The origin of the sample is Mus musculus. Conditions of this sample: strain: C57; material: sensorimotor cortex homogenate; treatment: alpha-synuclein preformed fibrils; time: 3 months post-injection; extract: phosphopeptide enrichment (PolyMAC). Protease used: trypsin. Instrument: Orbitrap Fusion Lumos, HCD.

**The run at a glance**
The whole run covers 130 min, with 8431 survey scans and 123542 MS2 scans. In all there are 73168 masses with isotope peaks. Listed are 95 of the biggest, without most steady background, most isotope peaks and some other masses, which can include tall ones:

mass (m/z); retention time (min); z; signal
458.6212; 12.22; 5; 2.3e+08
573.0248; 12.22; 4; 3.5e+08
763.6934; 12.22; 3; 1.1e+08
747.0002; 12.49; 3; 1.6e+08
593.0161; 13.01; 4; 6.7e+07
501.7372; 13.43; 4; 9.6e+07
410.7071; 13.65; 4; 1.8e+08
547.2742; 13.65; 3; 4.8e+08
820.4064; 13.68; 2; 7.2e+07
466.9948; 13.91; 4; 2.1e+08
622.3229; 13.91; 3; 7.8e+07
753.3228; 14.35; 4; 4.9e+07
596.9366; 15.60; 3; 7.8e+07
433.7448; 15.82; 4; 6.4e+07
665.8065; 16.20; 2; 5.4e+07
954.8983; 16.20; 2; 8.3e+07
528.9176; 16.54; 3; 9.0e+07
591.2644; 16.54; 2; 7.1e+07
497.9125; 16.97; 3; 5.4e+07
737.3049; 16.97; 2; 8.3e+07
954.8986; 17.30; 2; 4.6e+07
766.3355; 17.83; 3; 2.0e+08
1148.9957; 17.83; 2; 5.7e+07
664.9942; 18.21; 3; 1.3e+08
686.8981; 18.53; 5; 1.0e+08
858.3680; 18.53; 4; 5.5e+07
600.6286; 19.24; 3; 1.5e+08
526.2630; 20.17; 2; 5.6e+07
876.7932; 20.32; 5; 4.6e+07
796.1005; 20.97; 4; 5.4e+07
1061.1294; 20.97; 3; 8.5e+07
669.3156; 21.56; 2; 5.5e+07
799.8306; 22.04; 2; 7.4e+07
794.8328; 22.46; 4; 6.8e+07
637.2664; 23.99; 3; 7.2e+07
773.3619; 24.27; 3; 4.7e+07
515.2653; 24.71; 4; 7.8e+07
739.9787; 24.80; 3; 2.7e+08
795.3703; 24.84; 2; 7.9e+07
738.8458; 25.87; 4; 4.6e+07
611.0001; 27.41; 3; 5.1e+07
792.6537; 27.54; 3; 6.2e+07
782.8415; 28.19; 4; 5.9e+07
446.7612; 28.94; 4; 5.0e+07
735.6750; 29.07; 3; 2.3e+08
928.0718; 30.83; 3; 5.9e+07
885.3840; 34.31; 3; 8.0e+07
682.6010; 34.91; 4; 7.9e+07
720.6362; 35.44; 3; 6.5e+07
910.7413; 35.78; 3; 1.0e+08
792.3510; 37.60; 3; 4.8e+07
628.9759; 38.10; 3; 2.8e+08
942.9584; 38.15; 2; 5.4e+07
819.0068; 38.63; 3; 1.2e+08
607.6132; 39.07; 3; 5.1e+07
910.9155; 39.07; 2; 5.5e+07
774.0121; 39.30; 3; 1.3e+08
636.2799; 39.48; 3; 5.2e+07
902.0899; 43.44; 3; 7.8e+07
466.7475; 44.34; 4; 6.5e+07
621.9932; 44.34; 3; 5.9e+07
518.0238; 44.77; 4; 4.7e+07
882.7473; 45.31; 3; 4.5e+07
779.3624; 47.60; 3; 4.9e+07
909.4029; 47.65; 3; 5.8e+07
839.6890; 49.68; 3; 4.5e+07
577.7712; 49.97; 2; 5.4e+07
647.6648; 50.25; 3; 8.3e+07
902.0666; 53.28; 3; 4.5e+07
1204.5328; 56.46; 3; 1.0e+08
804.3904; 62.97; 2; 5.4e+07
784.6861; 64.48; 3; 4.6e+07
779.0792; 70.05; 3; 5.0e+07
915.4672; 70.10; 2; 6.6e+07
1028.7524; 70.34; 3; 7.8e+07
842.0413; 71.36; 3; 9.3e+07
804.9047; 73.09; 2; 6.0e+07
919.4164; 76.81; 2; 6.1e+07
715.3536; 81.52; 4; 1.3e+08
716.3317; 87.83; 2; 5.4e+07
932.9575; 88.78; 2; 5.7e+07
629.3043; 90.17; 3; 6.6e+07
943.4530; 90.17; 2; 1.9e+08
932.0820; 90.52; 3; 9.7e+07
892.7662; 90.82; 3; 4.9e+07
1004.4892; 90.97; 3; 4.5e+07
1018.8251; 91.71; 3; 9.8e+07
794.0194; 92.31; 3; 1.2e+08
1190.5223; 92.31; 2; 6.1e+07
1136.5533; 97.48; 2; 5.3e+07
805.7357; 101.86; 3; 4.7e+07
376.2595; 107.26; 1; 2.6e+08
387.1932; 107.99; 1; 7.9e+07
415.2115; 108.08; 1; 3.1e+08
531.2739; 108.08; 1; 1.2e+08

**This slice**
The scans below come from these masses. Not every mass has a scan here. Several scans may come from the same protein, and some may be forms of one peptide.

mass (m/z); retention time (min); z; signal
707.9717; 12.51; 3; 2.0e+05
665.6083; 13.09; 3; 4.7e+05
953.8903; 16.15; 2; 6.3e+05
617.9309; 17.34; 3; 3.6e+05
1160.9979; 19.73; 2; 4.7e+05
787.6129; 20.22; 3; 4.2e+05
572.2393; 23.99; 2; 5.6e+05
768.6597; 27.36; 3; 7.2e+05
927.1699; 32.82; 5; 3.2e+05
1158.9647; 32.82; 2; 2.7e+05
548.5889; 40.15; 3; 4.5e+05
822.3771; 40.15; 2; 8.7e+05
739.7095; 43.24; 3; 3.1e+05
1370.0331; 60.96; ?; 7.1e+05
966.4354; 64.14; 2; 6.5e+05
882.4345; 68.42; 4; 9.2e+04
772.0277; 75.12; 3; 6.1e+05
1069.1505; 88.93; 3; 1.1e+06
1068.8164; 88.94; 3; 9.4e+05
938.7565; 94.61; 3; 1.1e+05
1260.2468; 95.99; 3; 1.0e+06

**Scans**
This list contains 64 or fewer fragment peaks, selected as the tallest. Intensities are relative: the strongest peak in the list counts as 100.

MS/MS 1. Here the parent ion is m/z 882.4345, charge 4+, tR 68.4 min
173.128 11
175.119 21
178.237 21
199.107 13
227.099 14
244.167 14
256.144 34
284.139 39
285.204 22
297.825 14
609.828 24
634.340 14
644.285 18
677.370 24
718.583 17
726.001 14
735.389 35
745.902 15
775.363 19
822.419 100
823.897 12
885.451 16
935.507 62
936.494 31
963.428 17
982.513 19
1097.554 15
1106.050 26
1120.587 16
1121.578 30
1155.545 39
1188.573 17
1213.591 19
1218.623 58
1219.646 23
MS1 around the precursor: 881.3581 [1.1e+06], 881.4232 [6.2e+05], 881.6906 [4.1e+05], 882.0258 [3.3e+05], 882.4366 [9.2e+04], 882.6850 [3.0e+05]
Labelled peaks:
822.42: y8
935.51: y9
1218.62: y11
284.14: int(PW)
735.39: y7
256.14: int(PW-28)
1121.58: y10
1106.05: b21-98^2
609.83: y11^2
677.37: b6-98
285.20: b2
775.36: b6
634.34: y6
Interpretation: RKPS[+79.9663]PEPEGEVGPPKIN[+0.9840]GETQPWLSTSTEGLK
Assignment confidence: 60%
Lower-ranked matches: RKPS[+79.9663]PEPEGEVGPPKINGETQPWLSTSTEGLK isolated at M+1 (25%)
The 1 Da shift has two readings: isotope or deamidation.
From: Interferon regulatory factor 2-binding protein 2 (Irf2bp2, E9Q1P8)

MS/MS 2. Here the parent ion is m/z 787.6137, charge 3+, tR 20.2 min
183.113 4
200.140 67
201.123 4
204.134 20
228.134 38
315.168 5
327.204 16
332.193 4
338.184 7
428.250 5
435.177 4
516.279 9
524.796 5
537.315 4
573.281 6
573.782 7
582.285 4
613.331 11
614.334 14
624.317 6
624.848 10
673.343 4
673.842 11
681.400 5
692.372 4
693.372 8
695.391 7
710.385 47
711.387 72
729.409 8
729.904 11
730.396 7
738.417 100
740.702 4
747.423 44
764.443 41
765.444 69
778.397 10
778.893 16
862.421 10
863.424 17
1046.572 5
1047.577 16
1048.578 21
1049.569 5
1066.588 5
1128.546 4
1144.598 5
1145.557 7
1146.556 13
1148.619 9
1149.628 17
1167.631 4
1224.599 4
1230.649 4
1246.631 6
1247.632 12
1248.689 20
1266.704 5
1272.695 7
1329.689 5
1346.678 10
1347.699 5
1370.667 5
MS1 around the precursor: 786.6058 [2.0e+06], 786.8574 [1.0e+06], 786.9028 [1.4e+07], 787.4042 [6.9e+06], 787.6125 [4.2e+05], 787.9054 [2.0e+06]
Labelled peaks:
338.18: y2
Interpretation: QKFHDSEGDDT[+79.9663]EET[+79.9663]EDYR
Assignment confidence: 25%
Lower-ranked matches: QKFHDS[+79.9663]EGDDT[+79.9663]EETEDYR (10%); QKFHDS[+79.9663]EGDDTEET[+79.9663]EDYR (10%); QKFHDSEGDDTEET[+79.9663]EDY[+79.9663]R (10%)
Same sequence; the site is what is uncertain.
From: Bcl-2-associated transcription factor 1 (Bclaf1, Q8K019), if the peptide is right

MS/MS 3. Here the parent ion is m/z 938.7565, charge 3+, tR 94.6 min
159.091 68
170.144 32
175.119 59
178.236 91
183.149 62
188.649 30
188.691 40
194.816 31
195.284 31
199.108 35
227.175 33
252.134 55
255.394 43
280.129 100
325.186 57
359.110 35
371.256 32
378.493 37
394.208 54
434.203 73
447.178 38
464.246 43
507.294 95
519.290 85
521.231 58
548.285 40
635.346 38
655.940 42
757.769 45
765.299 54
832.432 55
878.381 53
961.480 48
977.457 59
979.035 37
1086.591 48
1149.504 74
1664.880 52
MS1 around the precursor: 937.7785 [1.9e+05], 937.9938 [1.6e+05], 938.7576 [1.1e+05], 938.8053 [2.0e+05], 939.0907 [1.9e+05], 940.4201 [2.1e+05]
Labelled peaks:
1149.50: y9
159.09: W immonium
977.46: y7
175.12: y1
521.23: y3
765.30: y5
878.38: y6
961.48: b9
227.18: b2
Interpretation: LLQEATMSSLWC[+57.0215]SGTGDVIEDWC[+57.0215]R
Assignment confidence: 90%
Lower-ranked matches: n/a
From: Astrotactin-1 (Astn1, Q61137)

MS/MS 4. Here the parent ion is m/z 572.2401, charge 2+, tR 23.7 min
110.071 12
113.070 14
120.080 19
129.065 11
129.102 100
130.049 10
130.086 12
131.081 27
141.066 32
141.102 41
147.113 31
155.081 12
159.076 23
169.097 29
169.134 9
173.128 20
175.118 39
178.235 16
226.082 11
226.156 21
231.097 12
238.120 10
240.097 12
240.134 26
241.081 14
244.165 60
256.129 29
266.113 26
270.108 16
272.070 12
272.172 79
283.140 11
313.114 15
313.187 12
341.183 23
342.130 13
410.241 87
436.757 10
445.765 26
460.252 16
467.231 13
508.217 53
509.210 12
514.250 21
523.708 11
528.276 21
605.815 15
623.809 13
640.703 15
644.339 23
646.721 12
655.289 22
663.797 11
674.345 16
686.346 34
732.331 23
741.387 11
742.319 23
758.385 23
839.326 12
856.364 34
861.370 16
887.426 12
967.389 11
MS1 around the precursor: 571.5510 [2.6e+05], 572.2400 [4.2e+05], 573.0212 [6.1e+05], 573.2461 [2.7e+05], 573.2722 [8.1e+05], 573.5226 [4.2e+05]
Labelled peaks:
129.10: y1-18
410.24: y4-98
244.17: y2
508.22: y4
856.36: y7
141.07: b2-18
147.11: y1
131.08: a2
159.08: b2
742.32: y6
758.39: y7-98
644.34: y6-98
655.29: y5
226.16: y2-18
120.08: F immonium
270.11: b3-18
130.09: y1-17
887.43: y8-98
313.19: y3-98
839.33: y7-17
967.39: y8-18
Interpretation: GTENSFPS[+79.9663]PK
Assignment confidence: 99%
Lower-ranked matches: n/a
From: Nuclear distribution protein nudE-like 1 (Ndel1, Q9ERR1)

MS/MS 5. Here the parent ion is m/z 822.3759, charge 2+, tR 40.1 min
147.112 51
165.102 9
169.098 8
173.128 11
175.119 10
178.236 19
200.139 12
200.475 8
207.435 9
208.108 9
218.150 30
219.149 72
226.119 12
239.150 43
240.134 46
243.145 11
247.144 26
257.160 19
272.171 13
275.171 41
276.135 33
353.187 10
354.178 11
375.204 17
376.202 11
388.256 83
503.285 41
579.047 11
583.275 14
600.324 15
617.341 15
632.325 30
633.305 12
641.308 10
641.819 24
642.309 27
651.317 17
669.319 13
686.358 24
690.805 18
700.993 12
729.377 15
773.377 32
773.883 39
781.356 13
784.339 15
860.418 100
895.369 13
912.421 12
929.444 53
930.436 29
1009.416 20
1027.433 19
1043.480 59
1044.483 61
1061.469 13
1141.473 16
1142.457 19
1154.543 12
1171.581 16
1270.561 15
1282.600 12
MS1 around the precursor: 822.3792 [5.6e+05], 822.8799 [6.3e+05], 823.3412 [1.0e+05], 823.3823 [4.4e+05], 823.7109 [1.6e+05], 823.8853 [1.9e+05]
Labelled peaks:
860.42: y8
388.26: y4
219.15: a2
929.44: y9-98
147.11: y1
275.17: y3
503.29: y5
276.14: int(FQ)
218.15: y2
632.33: y6
247.14: b2
686.36: b6-98
257.16: y3-18
375.20: b3
1141.47: b9
1171.58: y11-98
784.34: b6
617.34: b5
200.14: y2-18
243.15: int(KN)
Interpretation: VFQKNS[+79.9663]PMEDLGAK
Assignment confidence: 99%
Lower-ranked matches: n/a
From: TBC1 domain family member 9B (Tbc1d9b, Q5SVR0)

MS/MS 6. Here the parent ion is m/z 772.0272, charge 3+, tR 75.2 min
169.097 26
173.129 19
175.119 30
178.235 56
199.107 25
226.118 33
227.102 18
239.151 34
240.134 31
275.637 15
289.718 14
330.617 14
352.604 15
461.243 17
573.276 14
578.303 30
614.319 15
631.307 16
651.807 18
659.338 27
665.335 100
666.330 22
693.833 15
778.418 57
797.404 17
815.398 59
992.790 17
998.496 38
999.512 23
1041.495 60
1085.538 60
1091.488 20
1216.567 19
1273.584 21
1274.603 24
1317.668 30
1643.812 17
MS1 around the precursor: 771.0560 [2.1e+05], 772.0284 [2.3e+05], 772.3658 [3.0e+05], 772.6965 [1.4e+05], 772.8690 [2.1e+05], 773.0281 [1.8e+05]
Labelled peaks:
665.34: y6
1085.54: y10
1041.50: b8
815.40: y15^2
778.42: y7
998.50: y9
239.15: b2-18
240.13: b2-17
175.12: y1
578.30: y5
1273.58: y12
1216.57: y11
Interpretation: QKFNS[+79.9663]LDKGMSGYLSGFQAR
Assignment confidence: 90%
Lower-ranked matches: n/a
From: Intersectin-2 (Itsn2, Q9Z0R6)

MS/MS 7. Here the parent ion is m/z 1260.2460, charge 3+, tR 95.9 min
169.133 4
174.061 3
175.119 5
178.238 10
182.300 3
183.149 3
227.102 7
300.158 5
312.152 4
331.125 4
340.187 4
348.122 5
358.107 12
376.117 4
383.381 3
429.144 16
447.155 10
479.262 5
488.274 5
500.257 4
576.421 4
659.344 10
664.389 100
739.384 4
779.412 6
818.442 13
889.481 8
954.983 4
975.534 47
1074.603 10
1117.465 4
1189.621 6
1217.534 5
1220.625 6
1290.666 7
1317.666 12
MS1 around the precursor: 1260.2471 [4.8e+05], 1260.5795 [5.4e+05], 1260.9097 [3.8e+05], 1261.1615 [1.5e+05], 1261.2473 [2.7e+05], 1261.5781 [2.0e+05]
Labelled peaks:
818.44: y7
1317.67: y12
659.34: y12^2
889.48: y8
1220.63: y11
300.16: b3
479.26: y4
Interpretation: IADFGFSNEFTVGSKLDTFC[+57.0215]GS[+79.9663]PPYAAPELFQGK isolated at M+1
Assignment confidence: 35%
Lower-ranked matches: IADFGFSNEFTVGS[+79.9663]KLDTFC[+57.0215]GSPPYAAPELFQGK isolated at M+1 (5%); IADFGFS[+79.9663]NEFTVGSKLDTFC[+57.0215]GSPPYAAPELFQGK isolated at M+1 (5%); IADFGFSNEFTVGSKLDT[+79.9663]FC[+57.0215]GSPPYAAPELFQGK isolated at M+1 (5%)
Same sequence; the site is what is uncertain.
From: MAP/microtubule affinity-regulating kinase 3 (Mark3, Q03141), if the peptide is right

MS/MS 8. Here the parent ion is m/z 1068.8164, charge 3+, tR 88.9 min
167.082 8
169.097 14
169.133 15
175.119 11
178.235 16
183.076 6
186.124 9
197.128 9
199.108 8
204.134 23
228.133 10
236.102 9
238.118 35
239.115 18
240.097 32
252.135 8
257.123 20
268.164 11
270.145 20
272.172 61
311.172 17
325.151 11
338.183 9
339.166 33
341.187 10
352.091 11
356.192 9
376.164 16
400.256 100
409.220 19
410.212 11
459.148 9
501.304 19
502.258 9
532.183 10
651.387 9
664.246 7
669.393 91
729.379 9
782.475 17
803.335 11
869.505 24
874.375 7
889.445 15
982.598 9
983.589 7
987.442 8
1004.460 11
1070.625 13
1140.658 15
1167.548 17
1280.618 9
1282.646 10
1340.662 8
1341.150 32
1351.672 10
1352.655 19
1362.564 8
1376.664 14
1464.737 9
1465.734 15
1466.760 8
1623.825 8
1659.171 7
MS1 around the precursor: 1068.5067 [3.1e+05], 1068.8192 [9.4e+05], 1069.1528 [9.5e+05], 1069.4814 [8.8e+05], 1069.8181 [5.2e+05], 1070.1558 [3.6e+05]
Labelled peaks:
400.26: y4
669.39: y7
238.12: b3-98
869.51: y9
204.13: y2
270.15: int(PAT)
501.30: y5
782.48: y8
1140.66: y12
352.09: int(PSS[+79.9663])
325.15: b4-98
803.34: b8-98
982.60: y10
651.39: y7-18
186.12: y2-18
252.14: int(PAT-18)
Interpretation: S[+79.9663]APSS[+79.9663]PTLDC[+57.0215]EKMDSAVQASLSLPATPVGK
Assignment confidence: 30%
Lower-ranked matches: SAPS[+79.9663]S[+79.9663]PTLDC[+57.0215]EKMDSAVQASLSLPATPVGK (10%); SAPSS[+79.9663]PTLDC[+57.0215]EKMDS[+79.9663]AVQASLSLPATPVGK (10%); S[+79.9663]APSSPT[+79.9663]LDC[+57.0215]EKMDSAVQASLSLPATPVGK (10%)
Same sequence; the site is what is uncertain.
From: Nuclear distribution protein nudE-like 1 (Ndel1, Q9ERR1), if the peptide is right

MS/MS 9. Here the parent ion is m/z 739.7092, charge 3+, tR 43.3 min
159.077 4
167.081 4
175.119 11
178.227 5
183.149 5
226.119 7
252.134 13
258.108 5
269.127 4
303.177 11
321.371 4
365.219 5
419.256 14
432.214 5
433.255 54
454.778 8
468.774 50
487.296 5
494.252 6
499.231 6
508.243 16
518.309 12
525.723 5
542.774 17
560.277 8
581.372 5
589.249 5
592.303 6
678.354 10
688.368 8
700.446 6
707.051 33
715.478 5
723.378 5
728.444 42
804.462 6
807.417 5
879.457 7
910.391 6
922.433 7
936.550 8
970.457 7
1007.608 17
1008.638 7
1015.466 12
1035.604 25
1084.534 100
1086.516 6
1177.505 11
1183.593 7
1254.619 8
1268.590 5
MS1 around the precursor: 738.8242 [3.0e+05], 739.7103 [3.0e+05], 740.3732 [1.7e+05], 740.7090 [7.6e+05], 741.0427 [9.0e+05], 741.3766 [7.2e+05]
Labelled peaks:
1084.53: y9-98
433.26: b7^2
468.77: b8^2
728.44: b6
707.05: precursor-98^3
1035.60: b9
1007.61: a9
542.77: y9-98^2
518.31: b9^2
303.18: y2
175.12: y1
936.55: b8
688.37: y5
560.28: y4
1183.59: y10-98
494.25: y8-98^2
592.30: y10-98^2
700.45: a6
581.37: b5
432.21: y3
258.11: int(QE)
Interpretation: RPLTLFHAVPS[+79.9663]TEKQEQR
Assignment confidence: 65%
Lower-ranked matches: RPLTLFHAVPST[+79.9663]EKQEQR (35%)
Same sequence; the site is what is uncertain.
From: Rho GTPase-activating protein 26 (Arhgap26, Q6ZQ82)

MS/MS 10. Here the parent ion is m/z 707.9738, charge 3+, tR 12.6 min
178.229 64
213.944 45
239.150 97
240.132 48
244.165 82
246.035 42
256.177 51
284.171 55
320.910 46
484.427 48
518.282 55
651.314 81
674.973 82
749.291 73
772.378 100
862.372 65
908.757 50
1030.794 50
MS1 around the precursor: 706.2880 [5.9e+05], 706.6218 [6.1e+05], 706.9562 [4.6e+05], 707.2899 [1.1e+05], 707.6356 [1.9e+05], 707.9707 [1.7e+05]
Labelled peaks:
772.38: y7-98
239.15: b2-17
674.97: precursor-98^3
651.31: b6-98
749.29: b6
862.37: b7
284.17: y2
518.28: y4
256.18: b2
Interpretation: VRPNS[+79.9663]DLSNSTGQS[+79.9663]PHHK isolated at M+1
Assignment confidence: 80%
Lower-ranked matches: n/a
From: MAP/microtubule affinity-regulating kinase 3 (Mark3, Q03141), if the peptide is right

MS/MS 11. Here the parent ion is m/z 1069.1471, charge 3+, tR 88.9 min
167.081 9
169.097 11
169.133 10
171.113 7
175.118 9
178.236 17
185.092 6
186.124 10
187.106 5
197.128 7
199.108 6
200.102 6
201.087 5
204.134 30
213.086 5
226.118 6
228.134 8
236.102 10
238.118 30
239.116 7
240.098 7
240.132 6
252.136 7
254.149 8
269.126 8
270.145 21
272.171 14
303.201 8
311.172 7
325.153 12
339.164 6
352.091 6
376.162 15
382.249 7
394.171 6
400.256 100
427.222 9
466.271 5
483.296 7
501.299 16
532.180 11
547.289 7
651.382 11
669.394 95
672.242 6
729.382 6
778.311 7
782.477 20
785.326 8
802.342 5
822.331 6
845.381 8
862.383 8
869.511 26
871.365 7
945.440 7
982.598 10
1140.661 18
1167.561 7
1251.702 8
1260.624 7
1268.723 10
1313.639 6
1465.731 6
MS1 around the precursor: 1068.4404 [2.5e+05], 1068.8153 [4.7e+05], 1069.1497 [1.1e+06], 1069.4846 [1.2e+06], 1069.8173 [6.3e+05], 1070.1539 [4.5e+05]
Labelled peaks:
400.26: y4
669.39: y7
204.13: y2
238.12: b3-98
869.51: y9
270.15: int(PAT)
782.48: y8
1140.66: y12
501.30: y5
325.15: b4-98
651.38: y7-18
169.10: int(AP)
982.60: y10
169.13: int(PV-28)
1268.72: y13
186.12: y2-18
427.22: int(PTLD)
167.08: int(PS-18)
254.15: int(PVG)
303.20: y3
1251.70: y13-17
228.13: int(VQ)
171.11: int(AV)
197.13: int(PV)
483.30: y5-18
252.14: int(PAT-18)
199.11: int(PT)
352.09: int(PSS[+79.9663])
185.09: int(PS)
200.10: int(QA)
187.11: y2-17
Interpretation: S[+79.9663]APSS[+79.9663]PTLDC[+57.0215]EKMDSAVQASLSLPATPVGK isolated at M+1
Assignment confidence: 20%
Lower-ranked matches: SAPS[+79.9663]S[+79.9663]PTLDC[+57.0215]EKMDSAVQASLSLPATPVGK isolated at M+1 (20%); SAPSS[+79.9663]PTLDC[+57.0215]EKMDS[+79.9663]AVQASLSLPATPVGK isolated at M+1 (15%); SAPSS[+79.9663]PT[+79.9663]LDC[+57.0215]EKMDSAVQASLSLPATPVGK isolated at M+1 (10%)
Same sequence; the site is what is uncertain.
From: Nuclear distribution protein nudE-like 1 (Ndel1, Q9ERR1), if the peptide is right

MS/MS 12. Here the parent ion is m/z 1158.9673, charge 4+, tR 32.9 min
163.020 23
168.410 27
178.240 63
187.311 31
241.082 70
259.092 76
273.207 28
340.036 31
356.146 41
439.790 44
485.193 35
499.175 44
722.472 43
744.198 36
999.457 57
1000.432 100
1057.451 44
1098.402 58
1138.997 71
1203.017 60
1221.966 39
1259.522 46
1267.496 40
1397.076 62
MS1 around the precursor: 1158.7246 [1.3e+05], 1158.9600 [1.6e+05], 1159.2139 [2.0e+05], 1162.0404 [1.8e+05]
Labelled peaks:
1000.43: b10-98
1203.02: y19^2
1098.40: b10
999.46: y16^2
439.79: y7^2
722.47: y6
356.15: b7^2
485.19: b6-98
Interpretation: S[+79.9663]AAGSEKEEEPEEEEEEEEEYDEEEEEEDDDRPPKKPR isolated at M+1
Assignment confidence: 35%
Lower-ranked matches: SAAGS[+79.9663]EKEEEPEEEEEEEEEYDEEEEEEDDDRPPKKPR isolated at M+1 (25%)
Same sequence; the site is what is uncertain.
From: Transcription elongation factor SPT5 (Supt5h, O55201), if the peptide is right

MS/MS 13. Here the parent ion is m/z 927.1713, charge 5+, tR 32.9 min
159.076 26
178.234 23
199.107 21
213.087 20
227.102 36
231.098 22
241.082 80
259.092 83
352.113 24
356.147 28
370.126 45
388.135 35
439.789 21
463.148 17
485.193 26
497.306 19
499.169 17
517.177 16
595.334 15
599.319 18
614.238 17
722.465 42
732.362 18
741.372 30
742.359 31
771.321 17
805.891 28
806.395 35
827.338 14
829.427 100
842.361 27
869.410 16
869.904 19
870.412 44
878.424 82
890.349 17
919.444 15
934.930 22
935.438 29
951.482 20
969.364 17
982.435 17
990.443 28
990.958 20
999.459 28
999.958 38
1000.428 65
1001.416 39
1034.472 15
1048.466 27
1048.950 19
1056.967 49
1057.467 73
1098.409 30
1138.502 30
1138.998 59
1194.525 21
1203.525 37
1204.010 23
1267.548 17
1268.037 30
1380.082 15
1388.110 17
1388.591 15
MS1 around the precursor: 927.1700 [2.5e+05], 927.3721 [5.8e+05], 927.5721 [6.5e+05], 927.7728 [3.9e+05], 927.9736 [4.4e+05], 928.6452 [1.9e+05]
Labelled peaks:
1057.47: y17^2+i
1000.43: b10-98
1139.00: y18^2+i
1056.97: y17^2
370.13: int(EEE-18)
870.41: y14^2
722.47: y6
999.96: y16^2+i
388.14: int(EEE)
806.40: y13^2+i
741.37: y12^2
1138.50: y18^2
1098.41: b10
935.44: y15^2+i
999.46: y16^2
990.44: y16-18^2
805.89: y13^2
356.15: int(EEP)
1048.47: y17-17^2
485.19: b6-98
159.08: b2
934.93: y15^2
1194.53: y19-17^2
439.79: y7^2
990.96: y16-17^2
497.31: y8^2
732.36: y12-18^2
1267.55: y20^2
969.36: b9
517.18: int(EEEE)
Interpretation: SAAGS[+79.9663]EKEEEPEEEEEEEEEYDEEEEEEDDDRPPKKPR
Assignment confidence: 80%
Lower-ranked matches: S[+79.9663]AAGSEKEEEPEEEEEEEEEYDEEEEEEDDDRPPKKPR (5%)
Same sequence; the site is what is uncertain.
From: Transcription elongation factor SPT5 (Supt5h, O55201)

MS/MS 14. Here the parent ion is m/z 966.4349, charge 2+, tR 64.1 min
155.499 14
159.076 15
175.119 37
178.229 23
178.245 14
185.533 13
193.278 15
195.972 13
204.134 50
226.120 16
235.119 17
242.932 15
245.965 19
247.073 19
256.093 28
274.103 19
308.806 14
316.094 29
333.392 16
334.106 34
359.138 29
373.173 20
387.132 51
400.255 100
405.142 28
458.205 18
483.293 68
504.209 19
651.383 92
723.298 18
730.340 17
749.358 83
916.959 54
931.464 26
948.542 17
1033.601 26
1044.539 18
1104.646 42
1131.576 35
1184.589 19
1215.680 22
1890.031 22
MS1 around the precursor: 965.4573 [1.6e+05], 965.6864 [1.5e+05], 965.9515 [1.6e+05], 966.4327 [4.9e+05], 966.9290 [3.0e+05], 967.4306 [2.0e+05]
Labelled peaks:
400.26: y4
651.38: y7-98
749.36: y7
483.29: y5-98
387.13: b4-18
204.13: y2
1131.58: y11-98
334.11: b3
316.09: b3-18
405.14: b4
256.09: int(DSA-18)
931.46: y9-98
373.17: int(DSAV)
504.21: b5
274.10: int(DSA)
247.07: b2
1044.54: y10-98
159.08: int(SA)
Interpretation: MDSAVQASLS[+79.9663]LPAT[+79.9663]PVGK
Assignment confidence: 90%
Lower-ranked matches: MDSAVQAS[+79.9663]LSLPAT[+79.9663]PVGK (5%)
Same sequence; the site is what is uncertain.
From: Nuclear distribution protein nudE-like 1 (Ndel1, Q9ERR1)

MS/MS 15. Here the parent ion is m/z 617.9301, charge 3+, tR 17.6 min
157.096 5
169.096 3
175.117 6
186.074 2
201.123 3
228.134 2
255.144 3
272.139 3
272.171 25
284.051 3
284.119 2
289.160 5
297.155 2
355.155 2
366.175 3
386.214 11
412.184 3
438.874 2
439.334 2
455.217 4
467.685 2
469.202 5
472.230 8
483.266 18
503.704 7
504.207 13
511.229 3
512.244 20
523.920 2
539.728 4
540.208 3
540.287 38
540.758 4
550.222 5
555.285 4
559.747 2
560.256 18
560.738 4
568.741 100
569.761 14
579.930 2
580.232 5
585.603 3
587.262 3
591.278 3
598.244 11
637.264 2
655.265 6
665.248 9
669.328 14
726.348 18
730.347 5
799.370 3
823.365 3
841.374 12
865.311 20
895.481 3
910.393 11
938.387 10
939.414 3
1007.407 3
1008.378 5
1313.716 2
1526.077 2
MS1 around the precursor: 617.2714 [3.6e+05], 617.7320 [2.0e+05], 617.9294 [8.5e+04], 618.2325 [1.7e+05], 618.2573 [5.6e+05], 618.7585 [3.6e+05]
Labelled peaks:
272.17: y2
472.23: y4-98
175.12: y1
655.27: y11^2
412.18: b4-18
255.14: y2-17
Interpretation: DVTNLTVGGFT[+79.9663]PMS[+79.9663]PR
Assignment confidence: 40%
Lower-ranked matches: DVTNLT[+79.9663]VGGFTPMS[+79.9663]PR (15%); S[+79.9663]SSFGRNERDNYSPR (10%)
From: Transcription elongation factor SPT5 (Supt5h, O55201), if the peptide is right

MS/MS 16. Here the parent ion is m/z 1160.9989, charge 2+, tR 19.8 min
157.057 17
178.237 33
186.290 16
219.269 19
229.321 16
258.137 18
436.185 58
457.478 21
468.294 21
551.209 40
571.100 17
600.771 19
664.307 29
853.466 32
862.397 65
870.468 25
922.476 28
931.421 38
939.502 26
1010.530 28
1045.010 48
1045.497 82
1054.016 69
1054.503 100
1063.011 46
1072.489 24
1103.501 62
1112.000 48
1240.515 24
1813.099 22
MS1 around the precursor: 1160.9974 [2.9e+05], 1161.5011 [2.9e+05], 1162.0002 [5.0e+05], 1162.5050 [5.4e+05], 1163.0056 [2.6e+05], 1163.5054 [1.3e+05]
Labelled peaks:
862.40: y7
436.19: y3
1112.00: precursor-98^2
551.21: y4
931.42: y8-98
853.47: b7-17
664.31: y5
1010.53: b9-98
939.50: b8-98
870.47: b7
Interpretation: QQEVTRKS[+79.9663]APSS[+79.9663]PTLDC[+57.0215]EK
Assignment confidence: 35%
Lower-ranked matches: QQEVTRKSAPS[+79.9663]S[+79.9663]PTLDC[+57.0215]EK (25%); QQEVTRKS[+79.9663]APS[+79.9663]SPTLDC[+57.0215]EK (15%); QQEVT[+79.9663]RKSAPSS[+79.9663]PTLDC[+57.0215]EK (5%)
Same sequence; the site is what is uncertain.
From: Nuclear distribution protein nudE-like 1 (Ndel1, Q9ERR1)

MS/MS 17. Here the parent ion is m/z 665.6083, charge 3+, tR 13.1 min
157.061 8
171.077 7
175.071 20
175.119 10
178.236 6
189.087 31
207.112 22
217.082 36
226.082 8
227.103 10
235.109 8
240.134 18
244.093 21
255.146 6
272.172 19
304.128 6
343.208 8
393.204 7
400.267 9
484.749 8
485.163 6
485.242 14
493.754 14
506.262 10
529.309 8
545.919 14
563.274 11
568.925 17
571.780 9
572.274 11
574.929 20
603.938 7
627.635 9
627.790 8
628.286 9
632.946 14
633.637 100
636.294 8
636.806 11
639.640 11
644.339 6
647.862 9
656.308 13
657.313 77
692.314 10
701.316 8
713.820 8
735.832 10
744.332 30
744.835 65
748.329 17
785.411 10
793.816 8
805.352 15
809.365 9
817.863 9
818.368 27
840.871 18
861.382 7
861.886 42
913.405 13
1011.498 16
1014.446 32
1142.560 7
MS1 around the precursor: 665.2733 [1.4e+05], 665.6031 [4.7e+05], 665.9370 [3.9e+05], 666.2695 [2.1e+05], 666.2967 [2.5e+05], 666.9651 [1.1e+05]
Labelled peaks:
657.31: y6
217.08: b2
189.09: a2
840.87: y16-98^2
748.33: y14-98^2
1011.50: y9
805.35: y15-98^2
632.95: precursor-98^3
656.31: y12^2
563.27: y10^2
175.12: y1
785.41: y7
506.26: y9^2
713.82: y13^2
627.79: y11^2
343.21: y3
393.20: y7^2
Interpretation: SEANS[+79.9663]N[+0.9840]GENPEKPGC[+57.0215]PAR
Assignment confidence: 90%
Lower-ranked matches: n/a
From: G protein-regulated inducer of neurite outgrowth 3 (Gprin3, Q8BWS5)

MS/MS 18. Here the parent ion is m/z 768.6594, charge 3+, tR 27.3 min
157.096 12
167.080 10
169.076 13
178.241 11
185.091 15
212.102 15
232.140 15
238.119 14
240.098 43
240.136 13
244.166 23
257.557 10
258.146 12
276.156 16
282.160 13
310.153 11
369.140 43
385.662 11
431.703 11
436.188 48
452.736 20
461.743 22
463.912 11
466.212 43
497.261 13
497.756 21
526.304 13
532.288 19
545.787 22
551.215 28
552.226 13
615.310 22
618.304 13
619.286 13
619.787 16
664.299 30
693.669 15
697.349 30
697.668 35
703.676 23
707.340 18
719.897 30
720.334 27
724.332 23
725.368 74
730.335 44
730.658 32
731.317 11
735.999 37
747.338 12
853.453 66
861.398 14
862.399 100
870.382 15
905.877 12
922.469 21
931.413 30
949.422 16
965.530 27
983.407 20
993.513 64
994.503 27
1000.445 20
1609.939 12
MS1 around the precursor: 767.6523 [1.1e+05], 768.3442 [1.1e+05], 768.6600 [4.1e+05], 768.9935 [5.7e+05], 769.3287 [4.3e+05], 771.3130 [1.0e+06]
Labelled peaks:
862.40: y7
853.45: b7
993.51: b9-98
436.19: y3
369.14: b3
466.21: y8-98^2
240.10: b2
736.00: precursor-98^3
931.41: y8-98
664.30: y5
551.22: y4
545.79: b10-98^2
461.74: b8-98^2
922.47: b8-98
276.16: y2
185.09: int(PS)
212.10: a2
552.23: b5-17
497.26: b9-98^2
747.34: y6-18
157.10: int(PS-28)
258.15: y2-18
431.70: y7^2
Interpretation: [-17.0265]-QQEVTRKS[+79.9663]APSS[+79.9663]PTLDC[+57.0215]EK
Assignment confidence: 60%
Lower-ranked matches: [-17.0265]-QQEVTRKS[+79.9663]APS[+79.9663]SPTLDC[+57.0215]EK (35%)
Same sequence; the site is what is uncertain.
From: Nuclear distribution protein nudE-like 1 (Ndel1, Q9ERR1)

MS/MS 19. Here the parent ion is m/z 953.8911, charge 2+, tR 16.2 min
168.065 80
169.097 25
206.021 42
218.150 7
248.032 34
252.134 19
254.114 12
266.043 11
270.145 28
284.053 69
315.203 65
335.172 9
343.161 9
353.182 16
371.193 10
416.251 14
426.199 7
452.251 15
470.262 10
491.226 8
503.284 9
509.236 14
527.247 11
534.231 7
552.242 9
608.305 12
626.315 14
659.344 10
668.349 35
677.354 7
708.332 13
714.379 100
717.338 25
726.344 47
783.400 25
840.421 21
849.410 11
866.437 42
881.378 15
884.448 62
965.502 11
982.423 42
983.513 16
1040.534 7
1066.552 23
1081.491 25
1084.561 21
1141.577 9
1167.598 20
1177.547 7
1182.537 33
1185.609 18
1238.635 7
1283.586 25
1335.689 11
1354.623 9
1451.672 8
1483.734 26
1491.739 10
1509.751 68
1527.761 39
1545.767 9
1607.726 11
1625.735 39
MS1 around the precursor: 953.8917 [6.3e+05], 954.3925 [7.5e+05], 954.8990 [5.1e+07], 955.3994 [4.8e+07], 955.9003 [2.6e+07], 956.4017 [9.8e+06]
Labelled peaks: nothing assigned
Interpretation: unidentified

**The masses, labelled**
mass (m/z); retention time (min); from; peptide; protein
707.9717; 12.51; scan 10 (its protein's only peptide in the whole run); VRPNS[+79.9663]DLSNSTGQS[+79.9663]PHHK isolated at M+1 (uncertain); Mark3, if the peptide is right (rests on one peptide)
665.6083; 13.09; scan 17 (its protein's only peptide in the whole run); SEANS[+79.9663]N[+0.9840]GENPEKPGC[+57.0215]PAR; Gprin3 (rests on one peptide)
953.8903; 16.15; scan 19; unknown; -
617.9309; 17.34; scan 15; DVTNLTVGGFT[+79.9663]PMS[+79.9663]PR (only a guess); Supt5h, if the peptide is right
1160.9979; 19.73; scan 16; QQEVTRKS[+79.9663]APSS[+79.9663]PTLDC[+57.0215]EK (site uncertain); Ndel1
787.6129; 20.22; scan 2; QKFHDSEGDDT[+79.9663]EET[+79.9663]EDYR (only a guess); Bclaf1, if the peptide is right
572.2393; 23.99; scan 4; GTENSFPS[+79.9663]PK; Ndel1
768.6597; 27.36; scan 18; [-17.0265]-QQEVTRKS[+79.9663]APSS[+79.9663]PTLDC[+57.0215]EK (site uncertain); Ndel1
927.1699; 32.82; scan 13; SAAGS[+79.9663]EKEEEPEEEEEEEEEYDEEEEEEDDDRPPKKPR (site uncertain); Supt5h
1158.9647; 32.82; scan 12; S[+79.9663]AAGSEKEEEPEEEEEEEEEYDEEEEEEDDDRPPKKPR isolated at M+1 (only a guess); Supt5h, if the peptide is right
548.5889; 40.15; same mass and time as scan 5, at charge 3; VFQKNS[+79.9663]PMEDLGAK; Tbc1d9b
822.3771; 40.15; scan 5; VFQKNS[+79.9663]PMEDLGAK; Tbc1d9b
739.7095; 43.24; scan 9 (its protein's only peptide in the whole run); RPLTLFHAVPS[+79.9663]TEKQEQR (site uncertain); Arhgap26 (rests on one peptide)
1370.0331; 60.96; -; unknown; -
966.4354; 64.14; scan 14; MDSAVQASLS[+79.9663]LPAT[+79.9663]PVGK (site uncertain); Ndel1
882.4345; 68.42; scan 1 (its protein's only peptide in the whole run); RKPS[+79.9663]PEPEGEVGPPKIN[+0.9840]GETQPWLSTSTEGLK (uncertain); Irf2bp2 (rests on one peptide)
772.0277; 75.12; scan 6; QKFNS[+79.9663]LDKGMSGYLSGFQAR; Itsn2
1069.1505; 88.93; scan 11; S[+79.9663]APSS[+79.9663]PTLDC[+57.0215]EKMDSAVQASLSLPATPVGK isolated at M+1 (only a guess); Ndel1, if the peptide is right
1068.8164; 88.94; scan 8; S[+79.9663]APSS[+79.9663]PTLDC[+57.0215]EKMDSAVQASLSLPATPVGK (only a guess); Ndel1, if the peptide is right
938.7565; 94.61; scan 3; LLQEATMSSLWC[+57.0215]SGTGDVIEDWC[+57.0215]R; Astn1
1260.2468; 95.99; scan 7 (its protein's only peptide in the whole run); IADFGFSNEFTVGSKLDTFC[+57.0215]GS[+79.9663]PPYAAPELFQGK isolated at M+1 (only a guess); Mark3, if the peptide is right (rests on one peptide)

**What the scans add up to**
- Scans 4, 14, 16 and 18: 3 peptides of Nuclear distribution protein nudE-like 1 (Ndel1, Q9ERR1). These scans cover residues 187-233 of its 345 residues. Scans 8 and 11 may belong here too.